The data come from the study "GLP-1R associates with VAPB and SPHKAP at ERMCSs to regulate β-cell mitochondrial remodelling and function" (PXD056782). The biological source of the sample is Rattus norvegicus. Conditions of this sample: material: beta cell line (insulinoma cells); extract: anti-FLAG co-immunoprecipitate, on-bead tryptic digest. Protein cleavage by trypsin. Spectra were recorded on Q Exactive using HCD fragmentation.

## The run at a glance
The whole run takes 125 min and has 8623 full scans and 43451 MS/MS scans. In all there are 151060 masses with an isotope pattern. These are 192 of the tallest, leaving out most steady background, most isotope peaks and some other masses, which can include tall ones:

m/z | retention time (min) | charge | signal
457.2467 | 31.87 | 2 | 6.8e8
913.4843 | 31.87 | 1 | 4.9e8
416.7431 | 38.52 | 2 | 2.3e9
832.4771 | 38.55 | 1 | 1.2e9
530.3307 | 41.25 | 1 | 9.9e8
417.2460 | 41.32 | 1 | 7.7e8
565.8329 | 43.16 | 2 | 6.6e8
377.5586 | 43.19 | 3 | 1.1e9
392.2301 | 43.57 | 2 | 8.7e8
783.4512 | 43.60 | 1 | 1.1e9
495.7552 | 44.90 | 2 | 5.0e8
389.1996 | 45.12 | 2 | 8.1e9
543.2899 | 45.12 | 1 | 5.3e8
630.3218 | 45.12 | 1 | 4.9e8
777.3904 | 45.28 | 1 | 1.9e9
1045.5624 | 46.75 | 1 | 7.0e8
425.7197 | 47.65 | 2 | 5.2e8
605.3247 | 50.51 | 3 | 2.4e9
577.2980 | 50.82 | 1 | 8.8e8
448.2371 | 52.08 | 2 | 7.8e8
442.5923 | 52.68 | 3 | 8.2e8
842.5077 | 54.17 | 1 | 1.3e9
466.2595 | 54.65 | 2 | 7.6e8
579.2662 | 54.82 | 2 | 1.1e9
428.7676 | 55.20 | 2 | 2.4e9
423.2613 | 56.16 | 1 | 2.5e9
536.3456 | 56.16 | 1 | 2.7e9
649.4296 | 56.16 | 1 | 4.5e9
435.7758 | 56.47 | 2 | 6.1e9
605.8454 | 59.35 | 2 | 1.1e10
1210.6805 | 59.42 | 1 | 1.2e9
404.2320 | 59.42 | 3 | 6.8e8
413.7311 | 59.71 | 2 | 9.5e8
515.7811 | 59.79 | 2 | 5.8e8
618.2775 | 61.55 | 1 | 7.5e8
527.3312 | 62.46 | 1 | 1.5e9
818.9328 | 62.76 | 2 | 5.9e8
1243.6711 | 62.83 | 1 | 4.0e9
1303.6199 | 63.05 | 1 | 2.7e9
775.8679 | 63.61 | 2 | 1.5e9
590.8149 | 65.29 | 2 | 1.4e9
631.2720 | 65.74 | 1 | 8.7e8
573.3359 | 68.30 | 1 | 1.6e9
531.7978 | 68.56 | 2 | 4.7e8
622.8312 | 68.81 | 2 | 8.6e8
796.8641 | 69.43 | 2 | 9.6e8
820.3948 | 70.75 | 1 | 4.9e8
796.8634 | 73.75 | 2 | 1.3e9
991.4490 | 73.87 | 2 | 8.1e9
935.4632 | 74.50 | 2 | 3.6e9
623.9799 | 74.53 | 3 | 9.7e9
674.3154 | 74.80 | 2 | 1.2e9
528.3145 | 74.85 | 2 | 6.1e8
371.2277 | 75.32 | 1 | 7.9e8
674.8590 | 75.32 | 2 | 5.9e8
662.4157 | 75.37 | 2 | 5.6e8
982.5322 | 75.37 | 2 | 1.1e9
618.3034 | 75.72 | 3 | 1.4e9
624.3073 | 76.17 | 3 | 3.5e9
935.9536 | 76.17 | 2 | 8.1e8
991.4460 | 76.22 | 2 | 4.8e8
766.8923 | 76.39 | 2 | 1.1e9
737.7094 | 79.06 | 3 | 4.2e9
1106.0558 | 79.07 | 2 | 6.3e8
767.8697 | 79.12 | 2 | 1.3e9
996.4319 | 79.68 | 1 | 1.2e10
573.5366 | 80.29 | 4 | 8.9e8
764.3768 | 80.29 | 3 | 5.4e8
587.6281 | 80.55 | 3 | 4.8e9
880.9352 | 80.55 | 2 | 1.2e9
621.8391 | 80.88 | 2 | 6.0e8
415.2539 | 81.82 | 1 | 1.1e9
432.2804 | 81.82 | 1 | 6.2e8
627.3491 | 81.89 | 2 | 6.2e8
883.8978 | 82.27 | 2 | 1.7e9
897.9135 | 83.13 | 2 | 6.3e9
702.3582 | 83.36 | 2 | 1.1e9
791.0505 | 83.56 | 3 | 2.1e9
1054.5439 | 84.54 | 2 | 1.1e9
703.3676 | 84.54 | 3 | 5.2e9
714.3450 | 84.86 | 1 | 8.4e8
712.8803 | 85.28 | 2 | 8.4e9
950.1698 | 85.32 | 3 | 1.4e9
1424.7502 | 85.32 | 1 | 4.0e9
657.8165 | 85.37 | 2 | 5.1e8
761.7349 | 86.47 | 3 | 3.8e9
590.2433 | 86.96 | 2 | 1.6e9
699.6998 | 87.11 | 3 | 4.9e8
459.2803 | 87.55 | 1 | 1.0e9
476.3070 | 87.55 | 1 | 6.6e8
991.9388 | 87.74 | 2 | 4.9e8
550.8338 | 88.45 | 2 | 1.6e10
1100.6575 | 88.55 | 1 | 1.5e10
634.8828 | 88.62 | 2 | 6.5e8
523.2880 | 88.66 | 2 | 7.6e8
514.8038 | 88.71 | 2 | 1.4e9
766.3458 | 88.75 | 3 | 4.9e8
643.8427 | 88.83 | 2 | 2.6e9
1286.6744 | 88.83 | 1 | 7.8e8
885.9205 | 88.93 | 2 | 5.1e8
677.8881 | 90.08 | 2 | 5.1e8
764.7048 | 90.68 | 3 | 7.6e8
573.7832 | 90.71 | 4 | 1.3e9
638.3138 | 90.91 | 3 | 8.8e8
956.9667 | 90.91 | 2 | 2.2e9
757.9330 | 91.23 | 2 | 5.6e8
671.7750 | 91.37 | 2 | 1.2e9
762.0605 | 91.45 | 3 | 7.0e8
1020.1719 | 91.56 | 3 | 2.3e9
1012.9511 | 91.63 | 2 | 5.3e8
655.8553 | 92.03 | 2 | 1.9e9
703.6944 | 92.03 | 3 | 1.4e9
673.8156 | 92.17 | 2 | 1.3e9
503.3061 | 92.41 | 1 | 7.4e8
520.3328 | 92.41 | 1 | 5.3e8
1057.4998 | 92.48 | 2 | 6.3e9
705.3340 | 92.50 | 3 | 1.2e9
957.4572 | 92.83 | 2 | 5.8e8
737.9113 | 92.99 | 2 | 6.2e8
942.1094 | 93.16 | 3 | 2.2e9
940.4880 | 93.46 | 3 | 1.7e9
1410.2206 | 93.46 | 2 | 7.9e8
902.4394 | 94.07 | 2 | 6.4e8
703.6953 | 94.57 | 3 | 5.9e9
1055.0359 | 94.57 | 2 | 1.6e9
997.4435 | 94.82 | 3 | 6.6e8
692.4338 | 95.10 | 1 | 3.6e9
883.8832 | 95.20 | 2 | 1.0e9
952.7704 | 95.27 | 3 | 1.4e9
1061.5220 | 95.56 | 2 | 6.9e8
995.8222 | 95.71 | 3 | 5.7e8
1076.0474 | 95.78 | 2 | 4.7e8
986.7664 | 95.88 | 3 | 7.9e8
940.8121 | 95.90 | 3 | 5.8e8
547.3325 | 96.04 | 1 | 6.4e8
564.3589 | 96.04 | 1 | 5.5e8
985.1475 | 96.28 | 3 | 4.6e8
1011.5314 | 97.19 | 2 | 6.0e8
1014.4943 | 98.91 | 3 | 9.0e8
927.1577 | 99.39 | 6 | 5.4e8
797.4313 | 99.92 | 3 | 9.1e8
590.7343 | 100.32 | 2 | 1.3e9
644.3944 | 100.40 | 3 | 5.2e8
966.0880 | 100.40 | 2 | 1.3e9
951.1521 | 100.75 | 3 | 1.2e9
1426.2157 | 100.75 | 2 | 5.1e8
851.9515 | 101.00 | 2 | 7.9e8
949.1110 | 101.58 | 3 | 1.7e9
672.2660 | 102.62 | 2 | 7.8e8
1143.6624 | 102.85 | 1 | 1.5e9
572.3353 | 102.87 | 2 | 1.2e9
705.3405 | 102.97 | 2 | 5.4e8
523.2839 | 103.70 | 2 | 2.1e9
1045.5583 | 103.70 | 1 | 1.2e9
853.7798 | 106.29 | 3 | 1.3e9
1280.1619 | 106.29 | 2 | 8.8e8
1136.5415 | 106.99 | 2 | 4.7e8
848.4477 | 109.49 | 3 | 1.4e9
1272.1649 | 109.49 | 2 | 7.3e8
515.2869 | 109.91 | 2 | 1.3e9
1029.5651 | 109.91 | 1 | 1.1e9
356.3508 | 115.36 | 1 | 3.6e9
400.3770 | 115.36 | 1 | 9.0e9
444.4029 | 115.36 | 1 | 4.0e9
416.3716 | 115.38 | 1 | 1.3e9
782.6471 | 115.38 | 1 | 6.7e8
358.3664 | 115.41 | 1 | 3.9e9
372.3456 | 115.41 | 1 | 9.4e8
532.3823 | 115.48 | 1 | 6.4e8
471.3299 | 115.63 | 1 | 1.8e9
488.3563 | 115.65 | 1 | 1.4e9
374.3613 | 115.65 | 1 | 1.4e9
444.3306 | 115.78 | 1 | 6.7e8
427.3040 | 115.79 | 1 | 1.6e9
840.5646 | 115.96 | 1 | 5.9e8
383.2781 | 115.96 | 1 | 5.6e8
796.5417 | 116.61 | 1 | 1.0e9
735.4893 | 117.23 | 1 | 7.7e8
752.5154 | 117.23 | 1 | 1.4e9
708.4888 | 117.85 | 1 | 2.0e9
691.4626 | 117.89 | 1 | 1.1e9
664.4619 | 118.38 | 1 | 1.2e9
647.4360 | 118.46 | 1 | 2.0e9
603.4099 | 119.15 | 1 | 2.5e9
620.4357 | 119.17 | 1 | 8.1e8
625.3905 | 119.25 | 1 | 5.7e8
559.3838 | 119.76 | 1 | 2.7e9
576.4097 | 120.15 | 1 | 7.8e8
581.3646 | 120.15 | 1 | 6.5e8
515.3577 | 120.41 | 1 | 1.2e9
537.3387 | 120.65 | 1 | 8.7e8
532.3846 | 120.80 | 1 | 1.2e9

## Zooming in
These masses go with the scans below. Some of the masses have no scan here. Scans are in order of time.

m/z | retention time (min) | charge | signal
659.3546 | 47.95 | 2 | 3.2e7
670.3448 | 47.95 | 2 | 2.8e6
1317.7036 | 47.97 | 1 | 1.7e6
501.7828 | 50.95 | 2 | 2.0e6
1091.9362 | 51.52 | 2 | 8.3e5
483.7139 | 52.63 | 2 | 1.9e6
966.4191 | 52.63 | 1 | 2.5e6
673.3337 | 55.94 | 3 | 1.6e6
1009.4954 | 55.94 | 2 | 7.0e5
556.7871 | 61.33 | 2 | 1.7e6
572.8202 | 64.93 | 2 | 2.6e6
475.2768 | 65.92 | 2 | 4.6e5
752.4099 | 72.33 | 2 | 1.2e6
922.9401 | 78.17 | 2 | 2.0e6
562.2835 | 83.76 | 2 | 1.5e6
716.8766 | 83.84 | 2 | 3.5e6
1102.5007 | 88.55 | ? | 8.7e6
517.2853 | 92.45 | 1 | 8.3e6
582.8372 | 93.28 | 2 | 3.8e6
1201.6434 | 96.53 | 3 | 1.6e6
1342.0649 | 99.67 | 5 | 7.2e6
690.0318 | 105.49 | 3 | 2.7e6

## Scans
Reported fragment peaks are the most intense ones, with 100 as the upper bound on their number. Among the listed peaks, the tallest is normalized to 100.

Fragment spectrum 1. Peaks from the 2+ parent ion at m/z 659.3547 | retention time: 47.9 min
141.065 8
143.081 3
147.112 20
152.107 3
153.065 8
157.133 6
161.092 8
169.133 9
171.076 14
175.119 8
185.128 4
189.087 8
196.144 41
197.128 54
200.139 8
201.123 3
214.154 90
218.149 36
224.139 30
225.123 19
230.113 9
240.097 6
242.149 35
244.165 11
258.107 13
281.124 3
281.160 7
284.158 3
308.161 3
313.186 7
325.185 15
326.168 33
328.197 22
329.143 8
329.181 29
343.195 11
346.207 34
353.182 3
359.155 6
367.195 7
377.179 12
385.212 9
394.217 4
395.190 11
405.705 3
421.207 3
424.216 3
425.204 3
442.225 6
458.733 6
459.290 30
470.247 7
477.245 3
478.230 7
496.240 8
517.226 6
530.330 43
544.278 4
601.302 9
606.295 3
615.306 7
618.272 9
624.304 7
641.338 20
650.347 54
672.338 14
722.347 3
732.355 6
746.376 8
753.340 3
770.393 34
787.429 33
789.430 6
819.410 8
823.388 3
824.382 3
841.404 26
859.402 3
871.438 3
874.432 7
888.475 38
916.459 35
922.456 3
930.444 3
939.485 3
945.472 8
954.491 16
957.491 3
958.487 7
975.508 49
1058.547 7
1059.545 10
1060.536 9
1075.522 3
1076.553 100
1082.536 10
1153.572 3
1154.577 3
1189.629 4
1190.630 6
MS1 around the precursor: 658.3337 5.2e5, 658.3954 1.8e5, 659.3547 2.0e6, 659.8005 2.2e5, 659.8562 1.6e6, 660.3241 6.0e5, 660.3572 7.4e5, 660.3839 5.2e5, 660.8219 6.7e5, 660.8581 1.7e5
Peak labels:
1076.55	y10
214.15	a2
650.35	precursor-18^2
975.51	y9
530.33	y5
888.48	y8
218.15	y2
242.15	b2
346.21	y3
787.43	y7
326.17	b3-17
459.29	y4
224.14	b2-18
329.18	y3-17
841.40	b8-18
328.20	y3-18
147.11	y1
225.12	b2-17
954.49	b9-18
325.19	b3-18
171.08	int TS-18
258.11	int QE
343.20	b3
1082.54	b10-18
385.21	y7-18^2
230.11	int TQ
189.09	int TS
161.09	int TS-28
329.14	int QEA
200.14	y2-18
313.19	int ALQ
1058.55	y10-18
958.49	y9-17
359.16	int TQE
240.10	int QE-18
442.23	int QEAL
157.13	int AL-28
185.13	int AL
1189.63	y11
394.22	y7^2
1154.58	b11-18+i
957.49	y9-18
1153.57	b11-18
201.12	y2-17
Sequences that fit:
#1 QLTSTQEALQAK [99%]

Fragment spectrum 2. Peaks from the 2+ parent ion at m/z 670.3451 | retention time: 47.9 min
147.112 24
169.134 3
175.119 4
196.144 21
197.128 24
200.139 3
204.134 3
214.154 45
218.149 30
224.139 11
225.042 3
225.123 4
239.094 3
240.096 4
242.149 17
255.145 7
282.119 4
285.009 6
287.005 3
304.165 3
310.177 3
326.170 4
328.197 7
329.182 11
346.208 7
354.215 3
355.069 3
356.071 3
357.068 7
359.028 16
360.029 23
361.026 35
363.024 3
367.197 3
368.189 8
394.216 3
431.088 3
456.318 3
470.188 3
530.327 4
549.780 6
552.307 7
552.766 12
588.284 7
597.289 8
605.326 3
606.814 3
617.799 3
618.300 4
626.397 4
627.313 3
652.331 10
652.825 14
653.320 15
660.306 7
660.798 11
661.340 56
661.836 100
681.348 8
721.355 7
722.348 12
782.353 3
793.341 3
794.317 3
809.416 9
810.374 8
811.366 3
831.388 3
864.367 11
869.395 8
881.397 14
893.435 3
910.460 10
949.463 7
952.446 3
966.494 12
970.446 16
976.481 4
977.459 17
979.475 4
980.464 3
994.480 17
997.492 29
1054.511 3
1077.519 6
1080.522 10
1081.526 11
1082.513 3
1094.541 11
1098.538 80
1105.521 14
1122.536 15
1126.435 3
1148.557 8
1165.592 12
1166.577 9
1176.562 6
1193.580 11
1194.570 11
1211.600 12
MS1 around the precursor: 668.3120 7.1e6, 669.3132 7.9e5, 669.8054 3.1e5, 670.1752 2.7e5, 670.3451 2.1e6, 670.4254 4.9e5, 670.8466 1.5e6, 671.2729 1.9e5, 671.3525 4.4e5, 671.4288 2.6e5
Compared with scan 1, the neutral mass is about 21.98 Da heavier. The peaks in common include that scan's b2, y1, y2, y3 and y5. Shifted by that mass: scan 1's y7 to 809.42, y8 to 910.46, y9 to 997.49, y10 to 1098.54.
Peak labels:
661.84	precursor-17^2
1098.54	y10
661.34	precursor-18^2
214.15	a2
218.15	y2
997.49	y9
147.11	y1
242.15	b2
994.48	b9
977.46	b9-17
1122.54	b10
881.40	b8
1105.52	b10-17
864.37	b8-17
1193.58	b11
224.14	b2-18
1081.53	y10-18+i
329.18	y3-17
1094.54	a10
1080.52	y10-18
910.46	y8
809.42	y7
681.35	y6
346.21	y3
328.20	y3-18
1176.56	b11-17
549.78	y10^2
326.17	b3-17
979.48	y9-18
530.33	y5
225.12	b2-17
200.14	y2-18
793.34	b7-17
893.44	y8-17
980.46	y9-17
Sequences that fit:
#1 QLTSTQEALQAK with a sodium ion in place of a proton (+21.982 Da) (unlocalised) [90%]

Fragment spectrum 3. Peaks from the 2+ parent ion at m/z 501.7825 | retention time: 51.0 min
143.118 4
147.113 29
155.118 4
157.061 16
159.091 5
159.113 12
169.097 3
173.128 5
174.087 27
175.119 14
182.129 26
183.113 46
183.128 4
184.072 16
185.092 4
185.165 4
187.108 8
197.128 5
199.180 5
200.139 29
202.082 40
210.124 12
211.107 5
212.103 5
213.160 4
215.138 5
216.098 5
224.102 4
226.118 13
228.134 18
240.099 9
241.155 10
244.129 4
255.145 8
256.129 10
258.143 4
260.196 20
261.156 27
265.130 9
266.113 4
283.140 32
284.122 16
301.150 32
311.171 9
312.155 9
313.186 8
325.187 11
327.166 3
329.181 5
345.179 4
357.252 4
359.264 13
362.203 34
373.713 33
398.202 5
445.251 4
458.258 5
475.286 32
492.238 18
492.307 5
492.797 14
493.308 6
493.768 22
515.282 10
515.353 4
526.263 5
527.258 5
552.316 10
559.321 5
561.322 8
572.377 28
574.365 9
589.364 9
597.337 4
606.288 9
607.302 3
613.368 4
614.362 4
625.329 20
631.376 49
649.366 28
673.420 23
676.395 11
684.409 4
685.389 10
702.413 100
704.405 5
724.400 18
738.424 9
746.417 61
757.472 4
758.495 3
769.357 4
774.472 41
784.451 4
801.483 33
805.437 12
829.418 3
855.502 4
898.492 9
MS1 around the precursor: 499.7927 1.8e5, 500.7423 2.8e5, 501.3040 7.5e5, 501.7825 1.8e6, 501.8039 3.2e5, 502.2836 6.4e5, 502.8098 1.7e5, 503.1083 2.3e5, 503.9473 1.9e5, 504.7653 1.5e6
Peak labels:
702.41	y7
631.38	y6
202.08	b2
362.20	y3
801.48	y8
475.29	y4
283.14	b3-18
301.15	b3
147.11	y1
261.16	y2
174.09	a2
228.13	int VAG
724.40	b8-18
184.07	b2-18
284.12	b3-17
685.39	y7-17
311.17	int LTN-18
329.18	int LTN
458.26	y4-17
613.37	y6-18
684.41	y7-18
784.45	y8-17
244.13	y2-17
345.18	y3-17
258.14	int SVA
Sequences that fit:
#1 NSVAGVLTNK [99%]

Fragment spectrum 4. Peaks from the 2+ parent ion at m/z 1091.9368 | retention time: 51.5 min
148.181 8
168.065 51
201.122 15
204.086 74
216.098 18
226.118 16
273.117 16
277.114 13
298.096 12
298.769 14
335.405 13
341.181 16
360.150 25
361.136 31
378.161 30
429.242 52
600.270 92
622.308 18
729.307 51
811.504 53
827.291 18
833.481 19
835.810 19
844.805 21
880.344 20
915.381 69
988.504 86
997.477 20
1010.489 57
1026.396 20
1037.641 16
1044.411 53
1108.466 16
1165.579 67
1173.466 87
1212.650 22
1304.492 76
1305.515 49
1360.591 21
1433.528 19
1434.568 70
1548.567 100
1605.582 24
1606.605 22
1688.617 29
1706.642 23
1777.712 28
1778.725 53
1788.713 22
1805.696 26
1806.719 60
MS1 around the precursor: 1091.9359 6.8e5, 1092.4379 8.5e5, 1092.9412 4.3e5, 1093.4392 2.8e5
Peak labels:
1548.57	b14
600.27	b6
1173.47	b11
1304.49	b12
915.38	b9
1044.41	b10
1778.73	a17+i
729.31	b7
361.14	y4-17
378.16	y4
1688.62	b16-18
1777.71	a17
1805.70	b17
360.15	y4-18
1605.58	b15
1706.64	b16
1788.71	b17-17
844.81	b16-18^2
1026.40	b10-18
1433.53	b13
216.10	int TN
273.12	int TNG
201.12	int TV
277.11	y3
Sequences that fit:
#1 RSGPSDEGEEEMEDGTVTNGS [99%]

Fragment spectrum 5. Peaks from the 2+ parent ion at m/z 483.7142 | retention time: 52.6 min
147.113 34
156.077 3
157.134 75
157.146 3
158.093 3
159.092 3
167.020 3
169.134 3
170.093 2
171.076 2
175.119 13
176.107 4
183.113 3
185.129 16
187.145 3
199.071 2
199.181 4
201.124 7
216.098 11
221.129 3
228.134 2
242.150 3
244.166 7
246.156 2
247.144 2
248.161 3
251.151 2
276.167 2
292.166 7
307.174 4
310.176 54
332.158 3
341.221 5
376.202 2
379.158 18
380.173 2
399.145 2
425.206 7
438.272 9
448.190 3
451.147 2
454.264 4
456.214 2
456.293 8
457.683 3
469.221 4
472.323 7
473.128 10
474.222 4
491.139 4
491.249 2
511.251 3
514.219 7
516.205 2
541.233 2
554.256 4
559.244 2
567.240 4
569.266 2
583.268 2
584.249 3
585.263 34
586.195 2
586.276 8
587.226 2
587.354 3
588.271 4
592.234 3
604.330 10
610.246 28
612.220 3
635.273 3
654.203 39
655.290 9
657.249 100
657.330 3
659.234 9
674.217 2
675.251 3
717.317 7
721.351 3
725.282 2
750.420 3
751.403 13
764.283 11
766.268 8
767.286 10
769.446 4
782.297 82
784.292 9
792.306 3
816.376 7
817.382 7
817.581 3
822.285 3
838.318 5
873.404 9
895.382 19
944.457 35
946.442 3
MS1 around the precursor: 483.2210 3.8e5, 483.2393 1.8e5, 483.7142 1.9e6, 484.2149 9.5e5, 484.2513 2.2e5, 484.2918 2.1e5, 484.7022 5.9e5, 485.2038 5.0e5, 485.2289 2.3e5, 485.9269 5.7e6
Peak labels:
657.25	b6
782.30	y6
157.13	a2
310.18	y2
147.11	y1
895.38	y7
379.16	b4
185.13	b2
764.28	y6-18
473.13	int GD(+21.98)YD
425.21	y3
292.17	y2-18
588.27	y4
242.15	b3
448.19	y7^2
725.28	y5
Sequences that fit:
#1 ALGDYDYK with a sodium ion in place of a proton (+21.982 Da); the site is not settled [90%]

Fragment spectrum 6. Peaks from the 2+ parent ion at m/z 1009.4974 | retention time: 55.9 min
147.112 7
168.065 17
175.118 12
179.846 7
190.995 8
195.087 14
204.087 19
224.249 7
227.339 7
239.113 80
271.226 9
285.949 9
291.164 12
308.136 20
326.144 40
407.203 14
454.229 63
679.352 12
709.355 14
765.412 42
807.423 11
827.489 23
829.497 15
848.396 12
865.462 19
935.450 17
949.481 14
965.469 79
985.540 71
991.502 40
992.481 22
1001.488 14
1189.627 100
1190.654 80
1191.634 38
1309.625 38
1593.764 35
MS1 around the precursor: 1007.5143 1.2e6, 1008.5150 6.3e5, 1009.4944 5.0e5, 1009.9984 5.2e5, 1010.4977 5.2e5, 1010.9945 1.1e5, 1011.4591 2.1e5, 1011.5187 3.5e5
Peak labels:
239.11	b2
454.23	y4
765.41	y7
326.14	b3
1309.63	y12
1593.76	y15
308.14	b3-18
407.20	b4-18
709.36	b7
291.16	y3
147.11	y1
Sequences that fit:
#1 THSVNGITEEANPTIYSGK [90%]

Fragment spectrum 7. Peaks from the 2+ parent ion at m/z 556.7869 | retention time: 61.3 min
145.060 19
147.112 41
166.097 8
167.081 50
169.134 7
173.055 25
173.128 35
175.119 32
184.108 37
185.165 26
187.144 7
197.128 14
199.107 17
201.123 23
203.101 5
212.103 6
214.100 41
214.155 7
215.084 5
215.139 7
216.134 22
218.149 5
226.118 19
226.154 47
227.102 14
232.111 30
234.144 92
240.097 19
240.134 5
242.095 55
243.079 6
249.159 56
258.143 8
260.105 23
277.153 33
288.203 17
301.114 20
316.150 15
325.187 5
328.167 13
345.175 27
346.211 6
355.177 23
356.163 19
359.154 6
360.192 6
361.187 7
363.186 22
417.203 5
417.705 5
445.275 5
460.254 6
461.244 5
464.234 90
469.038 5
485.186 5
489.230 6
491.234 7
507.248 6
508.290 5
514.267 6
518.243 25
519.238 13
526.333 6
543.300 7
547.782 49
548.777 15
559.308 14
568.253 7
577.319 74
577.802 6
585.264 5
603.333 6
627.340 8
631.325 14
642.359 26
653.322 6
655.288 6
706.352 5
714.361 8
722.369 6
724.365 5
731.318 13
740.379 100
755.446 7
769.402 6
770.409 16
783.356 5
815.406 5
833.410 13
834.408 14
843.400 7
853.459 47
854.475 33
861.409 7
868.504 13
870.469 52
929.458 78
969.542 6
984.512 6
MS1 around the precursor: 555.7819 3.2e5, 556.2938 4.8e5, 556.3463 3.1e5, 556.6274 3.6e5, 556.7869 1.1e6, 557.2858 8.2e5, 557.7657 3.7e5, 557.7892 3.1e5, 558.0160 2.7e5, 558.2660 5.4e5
Peak labels:
740.38	y6
234.14	y2
464.23	y4
577.32	y5
249.16	int IY-28
242.10	b2-18
547.78	precursor-18^2
853.46	y7
147.11	y1
277.15	int IY
232.11	a2
345.18	y3-18
518.24	b4-18
355.18	b3-18
260.11	b2
216.13	y2-18
363.19	y3
356.16	b3-17
559.31	y5-18
197.13	int LT-18
631.33	b5-18
215.14	int LT
187.14	int LT-28
861.41	b7-18
984.51	y8
722.37	y6-18
243.08	b2-17
Sequences that fit:
#1 QMIYLTESK [99%]

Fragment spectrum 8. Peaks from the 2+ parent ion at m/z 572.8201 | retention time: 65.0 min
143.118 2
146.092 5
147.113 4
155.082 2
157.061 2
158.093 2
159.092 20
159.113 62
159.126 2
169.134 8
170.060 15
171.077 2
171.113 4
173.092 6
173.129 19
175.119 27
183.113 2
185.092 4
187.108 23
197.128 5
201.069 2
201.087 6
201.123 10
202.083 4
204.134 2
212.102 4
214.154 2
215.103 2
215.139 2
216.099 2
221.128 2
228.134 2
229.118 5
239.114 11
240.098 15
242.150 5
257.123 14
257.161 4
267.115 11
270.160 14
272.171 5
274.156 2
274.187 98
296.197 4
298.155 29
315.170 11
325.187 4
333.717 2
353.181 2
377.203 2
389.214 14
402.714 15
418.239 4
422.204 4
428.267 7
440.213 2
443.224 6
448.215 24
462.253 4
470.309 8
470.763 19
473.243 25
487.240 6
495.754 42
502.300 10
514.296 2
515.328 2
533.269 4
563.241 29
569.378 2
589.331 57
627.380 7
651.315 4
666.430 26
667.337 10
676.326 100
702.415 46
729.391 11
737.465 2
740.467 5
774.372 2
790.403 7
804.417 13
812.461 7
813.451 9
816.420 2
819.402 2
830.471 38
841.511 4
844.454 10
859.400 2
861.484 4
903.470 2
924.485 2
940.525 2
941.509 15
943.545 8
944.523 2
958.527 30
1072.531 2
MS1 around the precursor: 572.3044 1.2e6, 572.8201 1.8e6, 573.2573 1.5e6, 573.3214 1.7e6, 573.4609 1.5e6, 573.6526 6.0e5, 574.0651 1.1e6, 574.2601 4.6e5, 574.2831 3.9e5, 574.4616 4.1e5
Peak labels:
274.19	y2
159.11	a2
589.33	y5
702.42	y6
830.47	y7
958.53	y8
175.12	y1
187.11	b2
470.76	y8-18^2
173.13	int LS-28
941.51	y8-17
257.12	int QQ
389.21	y3
315.17	b3
201.12	int LS
502.30	y4
813.45	y7-17
812.46	y7-18
443.22	b4
242.15	int QL
229.12	int LD
257.16	y2-17
158.09	y1-17
940.53	y8-18
215.10	int DV
183.11	int LS-18
214.15	int QL-28
228.13	int VQ
Sequences that fit:
#1 SVQQLSLDVR [99%]

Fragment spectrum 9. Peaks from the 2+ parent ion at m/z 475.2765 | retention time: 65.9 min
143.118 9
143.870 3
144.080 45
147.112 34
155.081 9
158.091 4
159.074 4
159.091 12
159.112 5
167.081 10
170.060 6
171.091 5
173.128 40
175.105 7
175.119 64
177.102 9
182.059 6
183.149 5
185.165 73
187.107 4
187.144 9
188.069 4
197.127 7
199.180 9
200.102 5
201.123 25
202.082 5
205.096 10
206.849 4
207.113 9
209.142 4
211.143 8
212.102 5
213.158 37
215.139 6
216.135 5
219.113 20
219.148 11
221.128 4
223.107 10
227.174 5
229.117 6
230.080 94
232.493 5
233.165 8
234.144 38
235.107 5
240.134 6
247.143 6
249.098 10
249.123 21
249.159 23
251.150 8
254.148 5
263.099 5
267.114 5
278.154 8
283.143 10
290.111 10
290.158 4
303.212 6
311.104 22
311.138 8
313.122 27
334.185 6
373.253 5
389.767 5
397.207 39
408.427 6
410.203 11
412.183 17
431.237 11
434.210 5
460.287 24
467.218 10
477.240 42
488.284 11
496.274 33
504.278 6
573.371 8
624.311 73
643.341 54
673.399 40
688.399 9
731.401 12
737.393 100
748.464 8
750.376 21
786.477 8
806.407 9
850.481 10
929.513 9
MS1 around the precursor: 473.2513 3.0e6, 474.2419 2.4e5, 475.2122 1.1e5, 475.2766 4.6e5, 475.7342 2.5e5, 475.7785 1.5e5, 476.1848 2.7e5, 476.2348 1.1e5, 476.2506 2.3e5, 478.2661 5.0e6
Peak labels:
737.39	y6
624.31	y5
185.17	a2
175.12	y1
477.24	y4
213.16	b2
850.48	y7
688.40	b6
158.09	y1-17
Sequences that fit:
#1 VLLFSQSR [99%]

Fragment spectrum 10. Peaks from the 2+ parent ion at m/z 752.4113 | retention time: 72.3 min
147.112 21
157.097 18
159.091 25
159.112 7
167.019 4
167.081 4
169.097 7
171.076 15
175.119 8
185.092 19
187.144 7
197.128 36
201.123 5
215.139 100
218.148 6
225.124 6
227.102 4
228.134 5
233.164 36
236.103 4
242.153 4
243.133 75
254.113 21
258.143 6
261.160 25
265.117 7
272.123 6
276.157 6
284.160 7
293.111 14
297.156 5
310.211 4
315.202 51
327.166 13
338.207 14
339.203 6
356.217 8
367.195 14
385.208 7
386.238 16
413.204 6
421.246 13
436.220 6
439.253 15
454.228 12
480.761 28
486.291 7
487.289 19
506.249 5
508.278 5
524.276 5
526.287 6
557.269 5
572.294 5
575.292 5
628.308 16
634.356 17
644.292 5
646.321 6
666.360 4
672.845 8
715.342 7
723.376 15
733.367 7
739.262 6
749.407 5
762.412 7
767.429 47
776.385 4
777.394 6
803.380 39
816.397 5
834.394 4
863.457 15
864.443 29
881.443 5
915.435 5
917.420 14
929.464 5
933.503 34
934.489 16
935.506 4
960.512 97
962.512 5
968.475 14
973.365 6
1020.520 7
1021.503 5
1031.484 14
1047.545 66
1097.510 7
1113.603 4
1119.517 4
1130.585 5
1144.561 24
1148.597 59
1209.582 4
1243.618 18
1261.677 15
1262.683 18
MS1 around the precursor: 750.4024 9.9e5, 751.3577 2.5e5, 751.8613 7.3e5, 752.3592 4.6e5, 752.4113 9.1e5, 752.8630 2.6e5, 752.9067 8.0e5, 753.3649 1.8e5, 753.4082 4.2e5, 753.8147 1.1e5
Peak labels:
215.14	a2
960.51	y9
243.13	b2
1047.55	y10
1148.60	y11
315.20	y3
480.76	y9^2
147.11	y1
487.29	y5
185.09	int SP
157.10	int SP-28
1262.68	y12+i
634.36	y6
386.24	y4
439.25	b4-18
1261.68	y12
863.46	y8
338.21	b3-18
327.17	int PTQ
356.22	b3
169.10	int AP
762.41	y7
218.15	y2
225.12	b2-18
646.32	int PTQFTA
526.29	b5-18
1130.59	y11-18
524.28	y10^2
201.12	y2-17
167.08	int SP-18
Sequences that fit:
#1 EILTSPTQFTAPAK [90%]

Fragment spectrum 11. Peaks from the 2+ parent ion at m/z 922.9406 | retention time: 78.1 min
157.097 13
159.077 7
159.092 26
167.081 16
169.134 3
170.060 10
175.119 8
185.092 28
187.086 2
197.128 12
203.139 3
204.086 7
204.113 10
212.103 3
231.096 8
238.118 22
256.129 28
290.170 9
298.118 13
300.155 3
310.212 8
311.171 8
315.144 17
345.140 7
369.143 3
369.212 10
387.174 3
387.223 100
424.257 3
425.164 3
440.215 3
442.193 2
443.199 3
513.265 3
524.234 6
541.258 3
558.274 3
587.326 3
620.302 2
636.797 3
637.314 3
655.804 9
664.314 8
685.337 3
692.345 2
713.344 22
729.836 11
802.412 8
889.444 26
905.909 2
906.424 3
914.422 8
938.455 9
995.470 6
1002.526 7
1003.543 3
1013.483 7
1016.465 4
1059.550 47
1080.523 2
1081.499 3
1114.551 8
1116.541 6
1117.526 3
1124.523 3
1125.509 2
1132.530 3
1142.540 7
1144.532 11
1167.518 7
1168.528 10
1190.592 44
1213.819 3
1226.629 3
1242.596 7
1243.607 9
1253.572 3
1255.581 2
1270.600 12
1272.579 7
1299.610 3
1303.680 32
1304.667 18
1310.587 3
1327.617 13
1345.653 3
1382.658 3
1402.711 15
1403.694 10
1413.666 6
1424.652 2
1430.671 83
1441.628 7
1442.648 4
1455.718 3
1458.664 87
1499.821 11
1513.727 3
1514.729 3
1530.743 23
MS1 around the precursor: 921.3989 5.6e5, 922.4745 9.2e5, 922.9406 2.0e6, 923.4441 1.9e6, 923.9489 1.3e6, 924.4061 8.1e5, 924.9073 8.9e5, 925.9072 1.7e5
Peak labels:
387.22	y4
1458.66	b13
1430.67	a13
185.09	int PS
256.13	int PSA
159.09	immonium W
1530.74	y15
713.34	b6
238.12	int PSA-18
315.14	b2
167.08	int PS-18
1327.62	b12
157.10	int PS-28
298.12	b2-17
1270.60	b11
729.84	b13^2
369.21	y4-18
290.17	y3
655.80	b12-17^2
938.46	b8
1114.55	a10
914.42	precursor-17^2
664.31	b12^2
159.08	int SA
1441.63	b13-17
1142.54	b10
995.47	b9
1514.73	y15-17+i
1345.65	y13
685.34	y7-18
203.14	y2
443.20	b3
1513.73	y15-17
1132.53	y11
1124.52	b10-18
1253.57	b11-17
1310.59	b12-17
1125.51	b10-17
Sequences that fit:
#1 WQQGGRPQGFQGMPSAL [90%]

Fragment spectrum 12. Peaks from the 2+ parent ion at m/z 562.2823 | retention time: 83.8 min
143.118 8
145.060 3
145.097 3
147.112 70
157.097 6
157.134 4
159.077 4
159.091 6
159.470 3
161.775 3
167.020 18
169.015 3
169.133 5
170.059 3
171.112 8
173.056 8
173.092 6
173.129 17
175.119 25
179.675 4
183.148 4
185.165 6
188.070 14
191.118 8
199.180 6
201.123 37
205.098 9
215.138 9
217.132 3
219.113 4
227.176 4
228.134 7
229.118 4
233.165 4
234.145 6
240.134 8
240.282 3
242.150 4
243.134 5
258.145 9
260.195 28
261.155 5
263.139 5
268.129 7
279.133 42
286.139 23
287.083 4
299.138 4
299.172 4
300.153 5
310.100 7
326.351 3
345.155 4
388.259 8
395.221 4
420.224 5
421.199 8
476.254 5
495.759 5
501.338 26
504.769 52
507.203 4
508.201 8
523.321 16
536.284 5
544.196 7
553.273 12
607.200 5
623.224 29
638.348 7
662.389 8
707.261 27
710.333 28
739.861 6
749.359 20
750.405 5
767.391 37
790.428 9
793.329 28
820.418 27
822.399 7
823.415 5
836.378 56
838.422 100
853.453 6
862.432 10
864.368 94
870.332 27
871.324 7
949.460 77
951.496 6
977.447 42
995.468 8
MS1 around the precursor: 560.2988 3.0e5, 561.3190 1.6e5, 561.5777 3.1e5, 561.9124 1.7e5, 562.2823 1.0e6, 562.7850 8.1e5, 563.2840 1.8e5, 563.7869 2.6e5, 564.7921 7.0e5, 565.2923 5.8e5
Peak labels:
838.42	y8
864.37	b9
949.46	a10
147.11	y1
836.38	a9
504.77	y10^2
977.45	b10
767.39	y7
623.22	b6
793.33	b8
260.20	y2
820.42	y8-18
501.34	y5
286.14	b3
553.27	precursor-18^2
258.15	a3
143.12	int GL-28
388.26	y4
171.11	int GL
173.06	b2
638.35	y6
268.13	b3-18
951.50	y9
476.25	y9^2
495.76	y10-18^2
242.15	int GLA
145.06	a2
Sequences that fit:
#1 DGLAEDLGALK, carrying a sodium ion in place of a proton (+21.982 Da) at an undetermined site [90%]

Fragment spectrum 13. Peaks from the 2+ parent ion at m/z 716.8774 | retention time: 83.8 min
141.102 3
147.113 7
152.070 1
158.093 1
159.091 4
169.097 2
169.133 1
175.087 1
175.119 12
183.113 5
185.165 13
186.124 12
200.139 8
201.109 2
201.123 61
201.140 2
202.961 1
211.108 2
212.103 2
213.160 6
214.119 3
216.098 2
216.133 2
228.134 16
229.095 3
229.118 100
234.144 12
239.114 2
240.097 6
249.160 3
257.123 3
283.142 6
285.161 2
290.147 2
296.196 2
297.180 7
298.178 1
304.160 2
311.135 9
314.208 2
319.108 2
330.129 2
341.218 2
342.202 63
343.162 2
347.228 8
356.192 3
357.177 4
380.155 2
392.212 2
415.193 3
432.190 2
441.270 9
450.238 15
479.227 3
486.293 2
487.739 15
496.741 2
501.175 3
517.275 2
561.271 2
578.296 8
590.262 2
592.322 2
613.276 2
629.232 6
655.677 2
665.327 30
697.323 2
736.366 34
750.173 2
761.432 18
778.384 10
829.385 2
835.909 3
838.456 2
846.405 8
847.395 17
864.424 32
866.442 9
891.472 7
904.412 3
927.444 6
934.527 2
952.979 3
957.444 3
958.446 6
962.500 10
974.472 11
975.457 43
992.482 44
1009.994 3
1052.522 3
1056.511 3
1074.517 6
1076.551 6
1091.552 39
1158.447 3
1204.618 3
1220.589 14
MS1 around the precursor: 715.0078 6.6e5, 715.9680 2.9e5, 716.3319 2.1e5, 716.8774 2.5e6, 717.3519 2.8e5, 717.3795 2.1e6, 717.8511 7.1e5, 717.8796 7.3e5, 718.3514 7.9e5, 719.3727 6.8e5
Peak labels:
229.12	b2
342.20	b3
201.12	a2
992.48	y9
975.46	y9-17
1091.55	y10
736.37	y7
864.42	y8
665.33	y6
847.40	y8-17
228.13	int VQ
487.74	y9-18^2
450.24	y4
185.17	int LV-28
234.14	y2
974.47	y9-18
441.27	b4
200.14	int VQ-28
578.30	y5
347.23	y3
846.41	y8-18
147.11	y1
1074.52	y10-17
213.16	int LV
257.12	int QQ
415.19	int QQAS
356.19	int VQQ
314.21	a3
216.10	int SQ
561.27	y5-17
496.74	y9^2
432.19	int SQCL
216.13	y2-18
341.22	int LVQ
211.11	b2-18
319.11	int SQC
Sequences that fit:
#1 DLLVQQASQCLSK [99%]

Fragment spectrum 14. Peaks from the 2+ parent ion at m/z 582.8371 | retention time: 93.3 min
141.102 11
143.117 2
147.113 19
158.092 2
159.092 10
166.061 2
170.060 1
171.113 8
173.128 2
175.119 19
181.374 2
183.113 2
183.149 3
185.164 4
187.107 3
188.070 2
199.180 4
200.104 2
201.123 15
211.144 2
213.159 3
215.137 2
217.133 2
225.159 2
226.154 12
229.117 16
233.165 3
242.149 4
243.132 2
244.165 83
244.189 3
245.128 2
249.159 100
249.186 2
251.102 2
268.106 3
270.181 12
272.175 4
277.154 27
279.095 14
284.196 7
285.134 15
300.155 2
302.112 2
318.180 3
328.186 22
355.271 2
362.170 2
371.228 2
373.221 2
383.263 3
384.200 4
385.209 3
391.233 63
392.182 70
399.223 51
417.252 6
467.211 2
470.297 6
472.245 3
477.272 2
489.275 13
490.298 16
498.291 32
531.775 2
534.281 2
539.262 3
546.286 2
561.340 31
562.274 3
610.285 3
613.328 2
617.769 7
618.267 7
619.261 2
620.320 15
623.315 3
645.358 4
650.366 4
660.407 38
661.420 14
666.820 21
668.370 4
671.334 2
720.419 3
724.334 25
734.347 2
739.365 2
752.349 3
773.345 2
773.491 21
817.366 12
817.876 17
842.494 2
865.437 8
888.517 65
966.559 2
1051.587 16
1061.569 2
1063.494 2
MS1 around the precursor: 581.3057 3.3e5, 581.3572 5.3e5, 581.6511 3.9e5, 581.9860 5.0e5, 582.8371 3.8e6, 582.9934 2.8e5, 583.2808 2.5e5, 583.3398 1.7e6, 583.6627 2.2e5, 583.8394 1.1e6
Peak labels:
249.16	a2
244.17	y2
392.18	b3
888.52	y8
391.23	y3
399.22	int DIVA
660.41	y6
561.34	y5
277.15	b2
328.19	int DIV
773.49	y7
147.11	y1
490.30	y4
229.12	int DI
1051.59	y9
201.12	int DI-28
279.10	int YD
226.15	y2-18
270.18	int VAV
171.11	int VA
284.20	int IVA
417.25	int VAVF
185.16	int IV-28
213.16	int IV
383.26	int IVAV
318.18	int AVF
245.13	int FP
143.12	int VA-28
373.22	y3-18
251.10	int YD-28
217.13	int FP-28
Sequences that fit:
#1 LYDIVAVFPK [99%]

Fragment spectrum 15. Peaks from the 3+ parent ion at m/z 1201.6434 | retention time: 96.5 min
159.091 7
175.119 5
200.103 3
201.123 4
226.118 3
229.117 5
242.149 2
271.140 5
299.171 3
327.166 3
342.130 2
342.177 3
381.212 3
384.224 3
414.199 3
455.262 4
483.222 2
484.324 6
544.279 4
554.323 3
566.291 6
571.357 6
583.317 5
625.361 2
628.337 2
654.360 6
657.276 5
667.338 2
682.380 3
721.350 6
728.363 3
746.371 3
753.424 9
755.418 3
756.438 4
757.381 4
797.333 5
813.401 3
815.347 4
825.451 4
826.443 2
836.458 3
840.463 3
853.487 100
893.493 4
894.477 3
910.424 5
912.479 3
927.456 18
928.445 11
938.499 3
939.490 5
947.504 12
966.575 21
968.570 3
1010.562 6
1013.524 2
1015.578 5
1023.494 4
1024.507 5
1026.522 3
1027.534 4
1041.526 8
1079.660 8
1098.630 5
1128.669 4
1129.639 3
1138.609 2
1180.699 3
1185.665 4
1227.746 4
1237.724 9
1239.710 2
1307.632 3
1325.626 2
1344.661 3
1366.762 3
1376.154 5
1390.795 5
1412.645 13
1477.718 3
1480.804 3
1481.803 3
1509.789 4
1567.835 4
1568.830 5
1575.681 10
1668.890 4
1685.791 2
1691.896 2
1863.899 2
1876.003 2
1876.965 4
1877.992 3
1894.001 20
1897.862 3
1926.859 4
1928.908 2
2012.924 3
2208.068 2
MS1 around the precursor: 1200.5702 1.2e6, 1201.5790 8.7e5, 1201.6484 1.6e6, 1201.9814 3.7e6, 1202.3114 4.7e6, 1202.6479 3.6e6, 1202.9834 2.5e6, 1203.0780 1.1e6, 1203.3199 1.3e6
Peak labels:
853.49	y8
966.58	y9
1894.00	y19
947.50	y19^2
1237.72	y12
753.42	b8
1079.66	y10
571.36	y5
566.29	b6-17
484.32	y4
654.36	b7
1010.56	b11
1568.83	y15+i
175.12	y1
271.14	b3
583.32	b6
455.26	b5
201.12	int LS
1567.84	y15
893.49	b10-18
756.44	y7
1876.97	y19-17
1668.89	y16
1509.79	b16
840.46	b9
200.10	b2
938.50	y19-18^2
414.20	int PGATS
836.46	y8-17
1180.70	y11
327.17	int PGAT
342.18	b4
1366.76	y13
1481.80	a16
894.48	b10-17
384.22	int QAAL
1480.80	y14
299.17	int QAV
682.38	y6-17
554.32	y5-17
226.12	int PGA
242.15	int LQ
1138.61	b12
1876.00	y19-18
826.44	y16-17^2
1691.90	b18-18
Sequences that fit:
#1 AQAALQAVSAVQSGNLSLPGATSNEGTLLPGQSPVLR [99%]

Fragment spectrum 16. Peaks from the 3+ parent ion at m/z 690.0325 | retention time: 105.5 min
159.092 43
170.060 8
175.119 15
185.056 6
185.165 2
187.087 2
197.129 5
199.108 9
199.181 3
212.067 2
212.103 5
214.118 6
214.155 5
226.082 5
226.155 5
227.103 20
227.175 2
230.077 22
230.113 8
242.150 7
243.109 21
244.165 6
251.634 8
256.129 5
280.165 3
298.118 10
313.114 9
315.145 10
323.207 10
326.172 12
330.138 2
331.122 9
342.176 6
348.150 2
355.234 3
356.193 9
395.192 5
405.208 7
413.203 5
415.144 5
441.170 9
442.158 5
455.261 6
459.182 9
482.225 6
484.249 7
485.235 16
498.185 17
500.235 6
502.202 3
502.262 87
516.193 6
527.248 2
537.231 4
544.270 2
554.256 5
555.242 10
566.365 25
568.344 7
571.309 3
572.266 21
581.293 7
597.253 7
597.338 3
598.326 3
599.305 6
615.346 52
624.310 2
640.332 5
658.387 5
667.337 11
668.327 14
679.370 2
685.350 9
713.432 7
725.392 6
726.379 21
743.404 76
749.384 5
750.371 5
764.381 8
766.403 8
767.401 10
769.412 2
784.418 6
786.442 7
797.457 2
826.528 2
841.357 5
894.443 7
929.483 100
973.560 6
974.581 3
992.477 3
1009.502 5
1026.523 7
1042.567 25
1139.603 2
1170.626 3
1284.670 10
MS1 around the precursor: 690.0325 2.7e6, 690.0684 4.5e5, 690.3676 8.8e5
Peak labels:
929.48	y7
502.26	y4
743.40	y6
615.35	y5
159.09	immonium W
1042.57	y8
230.08	b2
572.27	b5
243.11	int NQ
726.38	y6-17
485.24	y4-17
175.12	y1
668.33	b6-17
667.34	b6-18
555.24	b5-17
1284.67	y10
315.15	int WQ
199.11	int PT
356.19	int NQL
441.17	b4-18
685.35	b6
459.18	b4
331.12	b3
313.11	b3-18
766.40	b7-18
251.63	y4^2
230.11	int TQ
1026.52	b9
242.15	int QL
405.21	y3
484.25	y4-18
342.18	int VNQ
725.39	y6-18
214.12	int VN
784.42	b7
455.26	int LVNQ
554.26	b5-18
442.16	b4-17
1009.50	b9-17
214.16	int QL-28
212.10	int TQ-18
199.18	int LL-28
1170.63	y9
355.23	int QLL
597.34	y5-18
227.18	int LL
544.27	a5
212.07	b2-18
1139.60	b10
Sequences that fit:
#1 DNTQLLVNQLWQLPTER [99%]

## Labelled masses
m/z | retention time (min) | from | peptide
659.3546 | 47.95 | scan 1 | QLTSTQEALQAK
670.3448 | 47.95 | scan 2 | QLTSTQEALQAK, carrying a sodium ion in place of a proton (+21.982 Da) at an undetermined site
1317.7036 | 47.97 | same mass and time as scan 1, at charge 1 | QLTSTQEALQAK
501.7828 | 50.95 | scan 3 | NSVAGVLTNK
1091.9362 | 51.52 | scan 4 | RSGPSDEGEEEMEDGTVTNGS
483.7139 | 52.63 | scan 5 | ALGDYDYK with a sodium ion in place of a proton (+21.982 Da); the site is not settled
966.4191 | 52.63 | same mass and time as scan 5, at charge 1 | ALGDYDYK + a sodium ion in place of a proton (+21.982 Da) (site open)
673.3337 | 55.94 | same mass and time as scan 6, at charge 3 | THSVNGITEEANPTIYSGK
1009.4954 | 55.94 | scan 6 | THSVNGITEEANPTIYSGK
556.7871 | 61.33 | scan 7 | QMIYLTESK
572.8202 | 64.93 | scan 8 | SVQQLSLDVR
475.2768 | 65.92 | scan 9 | VLLFSQSR
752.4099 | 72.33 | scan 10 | EILTSPTQFTAPAK
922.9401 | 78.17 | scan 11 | WQQGGRPQGFQGMPSAL
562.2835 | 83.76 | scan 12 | DGLAEDLGALK + a sodium ion in place of a proton (+21.982 Da) (site open)
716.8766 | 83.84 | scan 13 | DLLVQQASQCLSK
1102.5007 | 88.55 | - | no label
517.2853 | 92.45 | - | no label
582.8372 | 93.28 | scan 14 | LYDIVAVFPK
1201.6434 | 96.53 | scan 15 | AQAALQAVSAVQSGNLSLPGATSNEGTLLPGQSPVLR
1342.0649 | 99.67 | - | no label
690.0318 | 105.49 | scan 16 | DNTQLLVNQLWQLPTER